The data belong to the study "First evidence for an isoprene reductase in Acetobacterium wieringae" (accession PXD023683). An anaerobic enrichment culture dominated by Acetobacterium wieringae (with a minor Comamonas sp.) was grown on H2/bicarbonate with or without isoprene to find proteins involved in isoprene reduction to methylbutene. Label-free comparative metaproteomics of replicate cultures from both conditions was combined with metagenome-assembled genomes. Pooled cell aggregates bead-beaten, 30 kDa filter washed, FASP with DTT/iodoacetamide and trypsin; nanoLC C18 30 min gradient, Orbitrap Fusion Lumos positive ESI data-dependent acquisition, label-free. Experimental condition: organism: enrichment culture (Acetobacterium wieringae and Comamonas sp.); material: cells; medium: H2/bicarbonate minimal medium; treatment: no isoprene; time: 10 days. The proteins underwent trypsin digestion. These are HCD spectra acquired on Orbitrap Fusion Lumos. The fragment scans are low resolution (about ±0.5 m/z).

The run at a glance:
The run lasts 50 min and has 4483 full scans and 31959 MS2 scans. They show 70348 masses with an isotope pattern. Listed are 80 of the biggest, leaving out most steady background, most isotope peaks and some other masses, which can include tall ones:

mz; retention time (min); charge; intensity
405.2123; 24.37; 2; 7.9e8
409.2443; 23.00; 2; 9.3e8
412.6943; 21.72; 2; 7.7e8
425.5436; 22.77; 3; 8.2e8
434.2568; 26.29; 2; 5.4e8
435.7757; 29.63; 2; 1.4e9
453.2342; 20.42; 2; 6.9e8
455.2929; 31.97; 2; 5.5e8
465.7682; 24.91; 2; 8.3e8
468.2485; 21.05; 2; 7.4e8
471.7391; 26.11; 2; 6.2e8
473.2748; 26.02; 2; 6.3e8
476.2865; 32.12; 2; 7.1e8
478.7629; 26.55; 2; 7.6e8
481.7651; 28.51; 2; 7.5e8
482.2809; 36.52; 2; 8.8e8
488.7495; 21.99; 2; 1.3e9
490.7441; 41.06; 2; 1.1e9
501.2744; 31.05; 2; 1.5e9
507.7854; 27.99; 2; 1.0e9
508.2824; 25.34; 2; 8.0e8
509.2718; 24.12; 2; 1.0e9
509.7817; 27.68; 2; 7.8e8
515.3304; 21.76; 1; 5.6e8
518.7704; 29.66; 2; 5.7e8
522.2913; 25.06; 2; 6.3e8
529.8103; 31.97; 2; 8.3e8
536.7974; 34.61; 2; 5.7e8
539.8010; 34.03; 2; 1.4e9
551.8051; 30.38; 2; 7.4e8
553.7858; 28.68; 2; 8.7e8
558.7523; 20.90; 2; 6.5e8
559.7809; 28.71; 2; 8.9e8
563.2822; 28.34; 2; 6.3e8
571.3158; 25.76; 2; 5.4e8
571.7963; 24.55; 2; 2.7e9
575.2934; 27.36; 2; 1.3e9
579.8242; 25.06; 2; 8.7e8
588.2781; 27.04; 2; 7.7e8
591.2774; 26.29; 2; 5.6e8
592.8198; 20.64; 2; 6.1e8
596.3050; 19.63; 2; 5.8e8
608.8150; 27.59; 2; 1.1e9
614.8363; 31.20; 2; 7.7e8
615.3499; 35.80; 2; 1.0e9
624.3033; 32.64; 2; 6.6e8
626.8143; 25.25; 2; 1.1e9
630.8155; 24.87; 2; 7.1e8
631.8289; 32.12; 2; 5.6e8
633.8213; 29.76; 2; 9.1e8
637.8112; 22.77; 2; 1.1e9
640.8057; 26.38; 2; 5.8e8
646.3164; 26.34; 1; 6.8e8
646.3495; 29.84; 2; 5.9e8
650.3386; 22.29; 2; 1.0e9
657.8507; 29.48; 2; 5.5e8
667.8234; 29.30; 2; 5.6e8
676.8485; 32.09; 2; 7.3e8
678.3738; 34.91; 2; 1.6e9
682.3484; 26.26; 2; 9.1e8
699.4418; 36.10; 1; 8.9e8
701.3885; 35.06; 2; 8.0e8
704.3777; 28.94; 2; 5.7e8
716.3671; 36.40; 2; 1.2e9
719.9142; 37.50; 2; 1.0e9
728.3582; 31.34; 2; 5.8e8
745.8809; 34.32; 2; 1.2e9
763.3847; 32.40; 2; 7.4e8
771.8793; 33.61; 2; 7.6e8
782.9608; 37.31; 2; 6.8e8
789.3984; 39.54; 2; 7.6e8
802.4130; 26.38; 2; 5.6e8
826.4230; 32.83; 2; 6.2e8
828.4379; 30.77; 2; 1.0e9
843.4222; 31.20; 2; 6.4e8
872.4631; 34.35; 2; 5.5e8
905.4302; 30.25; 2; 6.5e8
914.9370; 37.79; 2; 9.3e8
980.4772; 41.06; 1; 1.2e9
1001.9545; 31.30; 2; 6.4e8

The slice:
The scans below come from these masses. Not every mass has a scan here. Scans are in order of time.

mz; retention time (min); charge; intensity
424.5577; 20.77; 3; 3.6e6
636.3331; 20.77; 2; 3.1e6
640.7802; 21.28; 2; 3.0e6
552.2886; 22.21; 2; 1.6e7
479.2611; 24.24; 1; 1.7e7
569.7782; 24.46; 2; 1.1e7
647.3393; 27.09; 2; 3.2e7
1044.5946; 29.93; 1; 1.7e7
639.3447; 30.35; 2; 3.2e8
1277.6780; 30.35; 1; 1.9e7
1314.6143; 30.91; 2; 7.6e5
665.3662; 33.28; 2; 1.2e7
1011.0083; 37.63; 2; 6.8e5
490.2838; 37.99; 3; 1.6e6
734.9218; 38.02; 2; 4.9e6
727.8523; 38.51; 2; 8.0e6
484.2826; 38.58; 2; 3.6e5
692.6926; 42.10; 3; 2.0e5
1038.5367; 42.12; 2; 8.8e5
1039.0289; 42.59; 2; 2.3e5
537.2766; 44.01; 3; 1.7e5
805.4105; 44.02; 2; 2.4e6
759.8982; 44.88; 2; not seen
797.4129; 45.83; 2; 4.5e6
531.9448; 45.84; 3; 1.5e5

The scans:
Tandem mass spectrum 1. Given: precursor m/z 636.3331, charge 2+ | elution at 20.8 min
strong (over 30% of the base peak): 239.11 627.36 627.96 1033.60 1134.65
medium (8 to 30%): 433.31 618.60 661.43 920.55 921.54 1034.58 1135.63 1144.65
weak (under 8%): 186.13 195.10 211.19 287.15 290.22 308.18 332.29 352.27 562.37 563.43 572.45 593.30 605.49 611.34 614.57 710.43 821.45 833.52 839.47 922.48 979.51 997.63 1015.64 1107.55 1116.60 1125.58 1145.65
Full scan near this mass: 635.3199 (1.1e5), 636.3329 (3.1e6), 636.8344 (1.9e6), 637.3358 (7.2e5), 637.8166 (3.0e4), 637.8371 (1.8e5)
Marked peaks:
* 332.29 = y3 +GKK
* 433.31 = y4 +T
* 562.37 = y5 +E
* 661.43 = y6 +V
* 833.52 = y8 +GD
* 920.55 = y9 +S
* 1033.60 = y10 +I
* 1134.65 = y11 +T
* 239.11 = b2 +HT
* 352.27 = b3 +I
* 611.34 = b6 +SGD
* 710.43 = b7 +V
* 839.47 = b8 +E
* 997.63 = b10 +TG
* 1125.58 = b11 +K
* 1015.64 = y10-H2O
* 1116.60 = y11-H2O
* 593.30 = b6-H2O
* 821.45 = b8-H2O
* 979.51 = b10-H2O
* 1107.55 = b11-H2O
* 211.19 = a2
* 627.36 = precursor-H2O²⁺
* 921.54 = y9 isotope
* 1034.58 = y10 isotope
* 1135.63 = y11 isotope
Plausible peptides: {"HTISGDVETGKK": 0.99}

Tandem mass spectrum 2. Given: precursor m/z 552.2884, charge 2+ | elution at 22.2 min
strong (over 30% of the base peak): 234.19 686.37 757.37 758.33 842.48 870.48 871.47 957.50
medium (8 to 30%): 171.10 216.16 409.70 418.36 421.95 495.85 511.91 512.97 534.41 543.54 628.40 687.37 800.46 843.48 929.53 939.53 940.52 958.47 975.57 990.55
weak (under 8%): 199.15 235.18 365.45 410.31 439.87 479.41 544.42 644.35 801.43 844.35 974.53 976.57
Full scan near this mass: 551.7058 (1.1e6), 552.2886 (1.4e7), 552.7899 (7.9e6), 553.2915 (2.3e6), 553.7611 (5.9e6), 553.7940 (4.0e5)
Marked peaks:
* 234.19 = y2 +SK
* 418.36 = y4 +AI
* 409.70 = y7²⁺ +RED
* 990.55 = y9 +GD
* 495.85 = y9²⁺
* 171.10 = b2 +IG
* 686.37 = b6
* 757.37 = b7 +A
* 870.48 = b8 +I
* 957.50 = b9 +S
* 479.41 = b9²⁺
* 216.16 = y2-H2O
* 644.35 = y6-H2O
* 800.46 = y7-H2O
* 939.53 = b9-H2O
* 929.53 = a9
* 543.54 = precursor-H2O²⁺
* 687.37 = b6 isotope
* 758.33 = b7 isotope
* 871.47 = b8 isotope
* 958.47 = b9 isotope
Plausible peptides: {"IGDREDAISK": 0.99}

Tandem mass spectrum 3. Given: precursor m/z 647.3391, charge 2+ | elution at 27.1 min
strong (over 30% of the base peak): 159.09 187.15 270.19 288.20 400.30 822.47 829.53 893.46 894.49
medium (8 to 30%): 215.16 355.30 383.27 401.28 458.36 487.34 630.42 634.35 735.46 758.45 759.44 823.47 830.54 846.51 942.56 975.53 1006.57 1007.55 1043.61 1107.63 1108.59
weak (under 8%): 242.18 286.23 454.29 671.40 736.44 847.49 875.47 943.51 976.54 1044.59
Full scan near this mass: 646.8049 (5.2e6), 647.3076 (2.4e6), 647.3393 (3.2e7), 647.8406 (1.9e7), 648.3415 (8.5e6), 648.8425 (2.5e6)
Marked peaks:
* 400.30 = y4
* 487.34 = y5 +S
* 634.35 = y6 +M(+15.99)
* 735.46 = y7 +T
* 822.47 = y8 +S
* 893.46 = y9 +A
* 1006.57 = y10 +L
* 1107.63 = y11 +T
* 187.15 = b2 +SV
* 288.20 = b3 +T
* 401.28 = b4 +L
* 286.23 = y3-NH3
* 875.47 = y9-H2O
* 270.19 = b3-H2O
* 454.29 = b5-H2O
* 159.09 = a2
* 383.27 = b4-H2O or y4-NH3
* 736.44 = y7 isotope
* 823.47 = y8 isotope
* 1007.55 = y10 isotope
* 1108.59 = y11 isotope
Plausible peptides: {"SVTLASTM(+15.99)SPGVK": 0.99}

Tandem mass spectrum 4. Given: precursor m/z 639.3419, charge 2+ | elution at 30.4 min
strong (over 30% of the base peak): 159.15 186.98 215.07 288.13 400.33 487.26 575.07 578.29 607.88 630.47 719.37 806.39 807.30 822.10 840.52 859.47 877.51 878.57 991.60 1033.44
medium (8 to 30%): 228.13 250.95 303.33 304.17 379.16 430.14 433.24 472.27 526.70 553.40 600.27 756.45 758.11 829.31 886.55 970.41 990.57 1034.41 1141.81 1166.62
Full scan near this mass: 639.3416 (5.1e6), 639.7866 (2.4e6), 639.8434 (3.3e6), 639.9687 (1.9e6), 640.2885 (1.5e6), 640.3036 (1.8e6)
Compared with scan 3, this peptide measures about 15.99 Da lighter. Shared peaks include that scan's b2, b3, y4 and y5. Shifted by that mass: scan 3's y7 to 719.37, y8 to 806.39, y9 to 877.51, y10 to 990.57.
Marked peaks:
* 303.33 = y3 +GVK
* 400.33 = y4 +P
* 487.26 = y5 +S
* 719.37 = y7 +TM
* 806.39 = y8 +S
* 877.51 = y9 +A
* 990.57 = y10 +L
* 186.98 = b2 +SV
* 288.13 = b3 +T
* 472.27 = b5 +LA
* 228.13 = y2-H2O
* 600.27 = y6-H2O
* 159.15 = a2
* 630.47 = precursor-H2O²⁺
* 807.30 = y8 isotope
* 878.57 = y9 isotope
Plausible peptides: {"SVTLASTMSPGVK": 0.99}

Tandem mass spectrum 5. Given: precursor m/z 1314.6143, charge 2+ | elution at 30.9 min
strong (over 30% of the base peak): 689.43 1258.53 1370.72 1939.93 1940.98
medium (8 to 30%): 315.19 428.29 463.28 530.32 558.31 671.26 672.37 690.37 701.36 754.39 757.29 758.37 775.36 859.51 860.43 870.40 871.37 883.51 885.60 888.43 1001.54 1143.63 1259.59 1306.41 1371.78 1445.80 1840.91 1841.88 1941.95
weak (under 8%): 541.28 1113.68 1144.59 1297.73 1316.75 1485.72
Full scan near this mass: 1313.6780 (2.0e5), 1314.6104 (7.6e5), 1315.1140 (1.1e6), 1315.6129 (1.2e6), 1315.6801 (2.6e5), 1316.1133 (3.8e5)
Marked peaks:
* 463.28 = y4
* 689.43 = y6 +PE
* 859.51 = y8 +AV
* 1144.59 = y11 +GVE
* 1370.72 = y13 +PE
* 1485.72 = y14 +D
* 558.31 = b5
* 754.39 = b7 +PV
* 883.51 = b8 +E
* 1143.63 = b10 +ME
* 1258.53 = b11 +D
* 885.60 = b16²⁺
* 1840.91 = b17 +A
* 1939.93 = b18 +V
* 672.37 = y6-NH3
* 541.28 = b5-NH3
* 530.32 = a5
* 1306.41 = precursor-NH3²⁺
* 690.37 = y6 isotope
* 1259.59 = b11 isotope
* 1371.78 = y13 isotope
* 1841.88 = b17 isotope
* 1940.98 = b18 isotope
Plausible peptides: {"LGYSHPVEMEDPEGVEAVPETNTK": 0.90}

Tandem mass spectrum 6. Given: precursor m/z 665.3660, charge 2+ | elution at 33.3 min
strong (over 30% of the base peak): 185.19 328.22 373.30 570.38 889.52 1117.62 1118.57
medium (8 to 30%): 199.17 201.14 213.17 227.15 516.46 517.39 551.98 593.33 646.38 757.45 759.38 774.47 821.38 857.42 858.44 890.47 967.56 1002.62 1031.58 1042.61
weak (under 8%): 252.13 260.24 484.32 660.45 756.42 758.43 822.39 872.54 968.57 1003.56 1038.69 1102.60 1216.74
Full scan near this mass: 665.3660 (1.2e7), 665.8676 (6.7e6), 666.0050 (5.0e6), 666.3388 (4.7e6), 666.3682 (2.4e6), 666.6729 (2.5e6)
Marked peaks:
* 260.24 = y2 +LK
* 517.39 = y5 +SAV
* 646.38 = y6 +E
* 774.47 = y7 +Q
* 889.52 = y8 +D
* 1002.62 = y9 +L
* 1117.62 = y10 +D
* 1216.74 = y11 +V
* 213.17 = b2 +LV
* 328.22 = b3 +D
* 756.42 = y7-H2O
* 757.45 = y7-NH3
* 185.19 = a2
* 1042.61 = a10
* 758.43 = y7-NH3 isotope
* 890.47 = y8 isotope
* 1003.56 = y9 isotope
* 1118.57 = y10 isotope
Plausible peptides: {"LVDLDQESAVLK": 0.99}

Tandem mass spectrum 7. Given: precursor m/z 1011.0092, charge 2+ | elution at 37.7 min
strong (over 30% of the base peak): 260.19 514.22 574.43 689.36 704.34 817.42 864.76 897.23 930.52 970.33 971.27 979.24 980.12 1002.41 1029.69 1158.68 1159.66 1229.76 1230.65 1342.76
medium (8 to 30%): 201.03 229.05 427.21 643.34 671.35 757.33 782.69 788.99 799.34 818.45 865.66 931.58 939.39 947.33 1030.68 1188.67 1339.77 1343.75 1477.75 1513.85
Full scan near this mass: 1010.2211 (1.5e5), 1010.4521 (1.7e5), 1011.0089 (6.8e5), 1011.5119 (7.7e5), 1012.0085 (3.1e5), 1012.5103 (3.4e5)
Marked peaks:
* 260.19 = y2 +LK
* 574.43 = y5 +ANE
* 689.36 = y6 +D
* 817.42 = y7 +K
* 930.52 = y8 +L
* 1029.69 = y9 +V
* 1158.68 = y10 +E
* 1229.76 = y11 +A
* 1342.76 = y12 +L
* 788.99 = y14²⁺ +SM(+15.99)
* 897.23 = y16²⁺ +SE
* 229.05 = b2 +EV
* 671.35 = y6-H2O
* 427.21 = b4-H2O
* 514.22 = b5-H2O
* 201.03 = a2
* 1002.41 = precursor-H2O²⁺
* 818.45 = y7 isotope
* 931.58 = y8 isotope
* 1030.68 = y9 isotope
* 1159.66 = y10 isotope
* 1230.65 = y11 isotope
* 1343.75 = y12 isotope
Plausible peptides: {"EVSESM(+15.99)LAEVLKDANELK": 0.99}

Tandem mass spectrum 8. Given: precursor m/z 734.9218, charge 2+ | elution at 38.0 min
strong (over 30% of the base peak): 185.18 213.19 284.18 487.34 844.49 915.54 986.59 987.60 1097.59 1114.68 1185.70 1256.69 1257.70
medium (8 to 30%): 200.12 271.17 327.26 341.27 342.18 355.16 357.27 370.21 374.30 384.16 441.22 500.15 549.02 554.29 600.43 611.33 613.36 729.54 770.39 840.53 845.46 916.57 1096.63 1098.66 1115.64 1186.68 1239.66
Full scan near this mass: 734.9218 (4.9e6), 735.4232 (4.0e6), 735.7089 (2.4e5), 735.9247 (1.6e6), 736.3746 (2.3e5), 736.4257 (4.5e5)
Marked peaks:
* 374.30 = y3 +NIK
* 487.34 = y4 +L
* 600.43 = y5 +L
* 729.54 = y6 +E
* 844.49 = y7 +D
* 915.54 = y8 +A
* 986.59 = y9 +A
* 1114.68 = y10 +Q
* 1185.70 = y11 +A
* 1256.69 = y12 +A
* 213.19 = b2 +VI
* 284.18 = b3 +A
* 355.16 = b4 +A
* 554.29 = b6 +QA
* 357.27 = y3-NH3
* 1096.63 = y10-H2O
* 1097.59 = y10-NH3
* 549.02 = y10-H2O²⁺
* 1239.66 = y12-NH3
* 185.18 = a2
* 327.26 = a4
* 845.46 = y7 isotope
* 916.57 = y8 isotope
* 987.60 = y9 isotope
* 1098.66 = y10-NH3 isotope
* 1115.64 = y10 isotope
* 1186.68 = y11 isotope
* 1257.70 = y12 isotope
Plausible peptides: {"VIAAQAADELLNIK": 0.99}

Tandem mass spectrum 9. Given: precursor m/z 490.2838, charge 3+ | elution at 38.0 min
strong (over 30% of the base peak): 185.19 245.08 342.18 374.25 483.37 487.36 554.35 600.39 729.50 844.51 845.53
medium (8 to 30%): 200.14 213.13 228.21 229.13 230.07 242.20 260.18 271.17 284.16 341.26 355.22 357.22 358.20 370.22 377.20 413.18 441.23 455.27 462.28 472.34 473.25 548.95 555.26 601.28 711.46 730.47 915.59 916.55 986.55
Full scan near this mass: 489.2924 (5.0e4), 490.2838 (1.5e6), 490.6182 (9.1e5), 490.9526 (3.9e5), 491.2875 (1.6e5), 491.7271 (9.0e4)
The same neutral mass as scan 8, in a different charge state and at about the same time. Recurring here: scan 8's b6, y3, y4, y5, y6, y7, y8 and y9.
Marked peaks:
* 260.18 = y2 +IK
* 374.25 = y3 +N
* 487.36 = y4 +L
* 600.39 = y5 +L
* 729.50 = y6 +E
* 844.51 = y7 +D
* 915.59 = y8 +A
* 986.55 = y9 +A
* 213.13 = b2 +VI
* 284.16 = b3 +A
* 355.22 = b4 +A
* 483.37 = b5 +Q
* 554.35 = b6 +A
* 357.22 = y3-NH3
* 711.46 = y6-H2O
* 185.19 = a2
* 455.27 = a5
* 242.20 = y2-H2O or b5²⁺
* 555.26 = b6 isotope
* 601.28 = y5 isotope
* 730.47 = y6 isotope
* 845.53 = y7 isotope
* 916.55 = y8 isotope
Plausible peptides: {"VIAAQAADELLNIK": 0.99}

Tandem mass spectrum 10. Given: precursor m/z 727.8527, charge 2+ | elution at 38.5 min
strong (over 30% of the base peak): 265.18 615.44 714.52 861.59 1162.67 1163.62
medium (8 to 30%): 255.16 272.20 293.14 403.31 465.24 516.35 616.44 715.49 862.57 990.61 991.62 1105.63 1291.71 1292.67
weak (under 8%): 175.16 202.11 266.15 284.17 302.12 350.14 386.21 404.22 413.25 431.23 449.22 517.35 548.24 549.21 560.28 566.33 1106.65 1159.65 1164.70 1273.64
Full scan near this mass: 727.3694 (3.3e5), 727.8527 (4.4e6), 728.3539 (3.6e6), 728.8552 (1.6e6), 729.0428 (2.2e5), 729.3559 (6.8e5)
Marked peaks:
* 175.16 = y1 +R
* 272.20 = y2 +P
* 403.31 = y3 +M
* 516.35 = y4 +L
* 615.44 = y5 +V
* 714.52 = y6 +V
* 861.59 = y7 +F
* 431.23 = y7²⁺
* 990.61 = y8 +E
* 1105.63 = y9 +D
* 1162.67 = y10 +G
* 1291.71 = y11 +E
* 293.14 = b2 +YE
* 350.14 = b3 +G
* 465.24 = b4 +D
* 255.16 = y2-NH3
* 386.21 = y3-NH3
* 1273.64 = y11-H2O
* 265.18 = a2
* 566.33 = a5
* 404.22 = y3 isotope
* 517.35 = y4 isotope
* 616.44 = y5 isotope
* 715.49 = y6 isotope
* 862.57 = y7 isotope
* 991.62 = y8 isotope
* 1106.65 = y9 isotope
* 1163.62 = y10 isotope
* 1292.67 = y11 isotope
Plausible peptides: {"YEGDEFVVLMPR": 0.99}

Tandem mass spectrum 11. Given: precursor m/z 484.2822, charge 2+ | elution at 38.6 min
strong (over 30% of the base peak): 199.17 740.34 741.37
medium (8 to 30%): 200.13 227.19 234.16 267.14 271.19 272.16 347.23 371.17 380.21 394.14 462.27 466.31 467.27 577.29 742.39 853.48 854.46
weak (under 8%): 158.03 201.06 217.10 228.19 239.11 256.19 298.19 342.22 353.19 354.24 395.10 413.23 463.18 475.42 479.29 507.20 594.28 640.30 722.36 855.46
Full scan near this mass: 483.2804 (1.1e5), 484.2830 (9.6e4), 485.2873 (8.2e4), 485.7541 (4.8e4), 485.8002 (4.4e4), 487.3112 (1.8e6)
Marked peaks: nothing assigned
Plausible peptides: unassigned

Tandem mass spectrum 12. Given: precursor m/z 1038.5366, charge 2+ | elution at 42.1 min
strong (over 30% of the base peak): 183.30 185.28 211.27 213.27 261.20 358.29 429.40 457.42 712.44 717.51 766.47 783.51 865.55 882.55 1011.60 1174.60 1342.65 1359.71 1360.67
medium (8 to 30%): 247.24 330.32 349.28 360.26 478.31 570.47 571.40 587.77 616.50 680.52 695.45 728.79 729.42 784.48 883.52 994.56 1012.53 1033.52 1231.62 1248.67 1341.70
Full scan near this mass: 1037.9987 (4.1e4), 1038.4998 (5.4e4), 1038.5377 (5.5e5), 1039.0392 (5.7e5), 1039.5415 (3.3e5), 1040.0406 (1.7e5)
Marked peaks:
* 261.20 = y2 +IE
* 360.26 = y3 +V
* 717.51 = y6 +PLF
* 213.27 = b2 +VL
* 712.44 = b7
* 783.51 = b8 +A
* 882.55 = b9 +V
* 1011.60 = b10 +E
* 1174.60 = b11 +Y
* 1231.62 = b12 +G
* 1359.71 = b13 +Q
* 695.45 = b7-NH3
* 766.47 = b8-NH3
* 865.55 = b9-NH3
* 994.56 = b10-NH3
* 1341.70 = b13-H2O
* 1342.65 = b13-NH3
* 185.28 = a2
* 784.48 = b8 isotope
* 883.52 = b9 isotope
* 1012.53 = b10 isotope
* 1360.67 = b13 isotope
Plausible peptides: {"VLAENGQAVEYGQPLFVIE": 0.90}

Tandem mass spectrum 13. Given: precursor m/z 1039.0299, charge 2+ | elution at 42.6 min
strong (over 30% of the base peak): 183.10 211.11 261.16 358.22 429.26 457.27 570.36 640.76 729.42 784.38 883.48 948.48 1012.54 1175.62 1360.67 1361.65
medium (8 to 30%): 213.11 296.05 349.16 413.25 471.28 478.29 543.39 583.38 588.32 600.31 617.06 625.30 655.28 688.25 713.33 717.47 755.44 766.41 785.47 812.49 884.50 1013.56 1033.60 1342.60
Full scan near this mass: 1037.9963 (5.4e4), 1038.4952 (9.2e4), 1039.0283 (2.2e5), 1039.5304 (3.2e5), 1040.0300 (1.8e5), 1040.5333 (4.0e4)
Marked peaks:
* 261.16 = y2 +IE
* 717.47 = y6
* 413.25 = b4
* 713.33 = b7 +N(+0.98)GQ
* 784.38 = b8 +A
* 883.48 = b9 +V
* 1012.54 = b10 +E
* 1175.62 = b11 +Y
* 1360.67 = b13 +GQ
* 766.41 = b8-H2O
* 1342.60 = b13-H2O
* 785.47 = b8 isotope
* 1013.56 = b10 isotope
* 1361.65 = b13 isotope
Plausible peptides: {"ILGEN(+0.98)GQAVEYGQPLFVIE": 0.85, "ILGENGQ(+0.98)AVEYGQPLFVIE": 0.05}

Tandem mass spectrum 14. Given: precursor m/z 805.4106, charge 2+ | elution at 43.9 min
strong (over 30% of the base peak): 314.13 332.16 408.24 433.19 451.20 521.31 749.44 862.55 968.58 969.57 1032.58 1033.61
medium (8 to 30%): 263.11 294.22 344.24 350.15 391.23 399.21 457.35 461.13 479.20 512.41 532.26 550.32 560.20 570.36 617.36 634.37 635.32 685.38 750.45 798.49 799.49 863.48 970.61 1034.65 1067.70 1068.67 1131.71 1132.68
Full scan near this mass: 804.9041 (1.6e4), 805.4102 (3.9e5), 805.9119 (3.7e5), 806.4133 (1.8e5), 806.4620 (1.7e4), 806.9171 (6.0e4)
Marked peaks:
* 294.22 = y2 +M(+15.99)K
* 408.24 = y3 +N
* 521.31 = y4 +L
* 634.37 = y5 +L
* 749.44 = y6 +D
* 862.55 = y7 +I
* 1032.58 = y9 +GI
* 1131.71 = y10 +V
* 332.16 = b3 +ESD
* 479.20 = b4 +F
* 635.32 = b6 +VG
* 391.23 = y3-NH3
* 314.13 = b3-H2O
* 461.13 = b4-H2O
* 560.20 = b5-H2O
* 451.20 = a4
* 550.32 = a5
* 617.36 = y5-NH3 or b6-H2O
* 750.45 = y6 isotope
* 863.48 = y7 isotope
* 1033.61 = y9 isotope
* 1132.68 = y10 isotope
Plausible peptides: {"ESDFVGIIDLLNM(+15.99)K": 0.99}

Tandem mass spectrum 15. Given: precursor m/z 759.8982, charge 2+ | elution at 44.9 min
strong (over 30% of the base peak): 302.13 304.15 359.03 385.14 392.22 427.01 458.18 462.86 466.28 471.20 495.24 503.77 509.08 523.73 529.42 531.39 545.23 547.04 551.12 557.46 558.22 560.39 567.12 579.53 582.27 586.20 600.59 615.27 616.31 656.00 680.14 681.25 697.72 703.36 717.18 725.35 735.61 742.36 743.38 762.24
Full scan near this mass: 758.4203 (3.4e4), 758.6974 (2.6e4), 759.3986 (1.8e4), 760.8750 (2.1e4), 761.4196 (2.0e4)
Marked peaks: nothing assigned
Plausible peptides: unknown

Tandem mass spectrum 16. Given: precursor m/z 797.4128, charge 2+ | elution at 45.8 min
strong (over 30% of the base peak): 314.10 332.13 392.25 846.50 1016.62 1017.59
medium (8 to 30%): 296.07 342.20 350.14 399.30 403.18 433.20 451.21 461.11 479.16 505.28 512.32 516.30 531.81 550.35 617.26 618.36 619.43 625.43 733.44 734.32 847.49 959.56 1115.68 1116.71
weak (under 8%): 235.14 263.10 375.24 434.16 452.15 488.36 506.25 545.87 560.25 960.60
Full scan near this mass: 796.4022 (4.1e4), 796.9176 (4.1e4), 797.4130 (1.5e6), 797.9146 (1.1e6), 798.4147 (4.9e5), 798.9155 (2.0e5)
Relative to scan 14, the neutral mass is about 16.00 Da lighter. Shared peaks include scan 14's b3 and b4. Moved by the same mass: scan 14's y3 to 392.25, y4 to 505.28, y5 to 618.36, y6 to 733.44, y7 to 846.50.
Marked peaks:
* 392.25 = y3 +NMK
* 505.28 = y4 +L
* 618.36 = y5 +L
* 733.44 = y6 +D
* 846.50 = y7 +I
* 959.56 = y8 +I
* 1016.62 = y9 +G
* 1115.68 = y10 +V
* 332.13 = b3 +ESD
* 479.16 = b4 +F
* 375.24 = y3-NH3
* 488.36 = y4-NH3
* 314.10 = b3-H2O
* 461.11 = b4-H2O
* 560.25 = b5-H2O
* 617.26 = b6-H2O
* 451.21 = a4
* 550.35 = a5
* 506.25 = y4 isotope
* 619.43 = y5 isotope
* 734.32 = y6 isotope
* 847.49 = y7 isotope
* 960.60 = y8 isotope
* 1017.59 = y9 isotope
* 1116.71 = y10 isotope
Plausible peptides: {"ESDFVGIIDLLNMK": 0.99}

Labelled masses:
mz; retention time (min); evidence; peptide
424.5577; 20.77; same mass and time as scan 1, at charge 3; HTISGDVETGKK
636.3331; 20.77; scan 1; HTISGDVETGKK
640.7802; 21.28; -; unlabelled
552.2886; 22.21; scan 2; IGDREDAISK
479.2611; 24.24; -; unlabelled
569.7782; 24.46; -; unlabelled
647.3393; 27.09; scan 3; SVTLASTM(+15.99)SPGVK
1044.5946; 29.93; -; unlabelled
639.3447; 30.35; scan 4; SVTLASTMSPGVK
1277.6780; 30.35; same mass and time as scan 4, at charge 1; SVTLASTMSPGVK
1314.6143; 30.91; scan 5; LGYSHPVEMEDPEGVEAVPETNTK
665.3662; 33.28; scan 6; LVDLDQESAVLK
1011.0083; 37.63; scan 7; EVSESM(+15.99)LAEVLKDANELK
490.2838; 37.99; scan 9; VIAAQAADELLNIK
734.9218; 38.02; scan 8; VIAAQAADELLNIK
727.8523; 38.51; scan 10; YEGDEFVVLMPR
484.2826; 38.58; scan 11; unlabelled
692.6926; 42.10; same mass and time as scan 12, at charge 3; VLAENGQAVEYGQPLFVIE
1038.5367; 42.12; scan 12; VLAENGQAVEYGQPLFVIE
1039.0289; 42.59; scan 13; ILGEN(+0.98)GQAVEYGQPLFVIE (site uncertain)
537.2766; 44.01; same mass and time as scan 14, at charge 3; ESDFVGIIDLLNM(+15.99)K
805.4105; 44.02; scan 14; ESDFVGIIDLLNM(+15.99)K
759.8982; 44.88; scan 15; unlabelled
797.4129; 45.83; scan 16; ESDFVGIIDLLNMK
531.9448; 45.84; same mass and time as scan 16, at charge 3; ESDFVGIIDLLNMK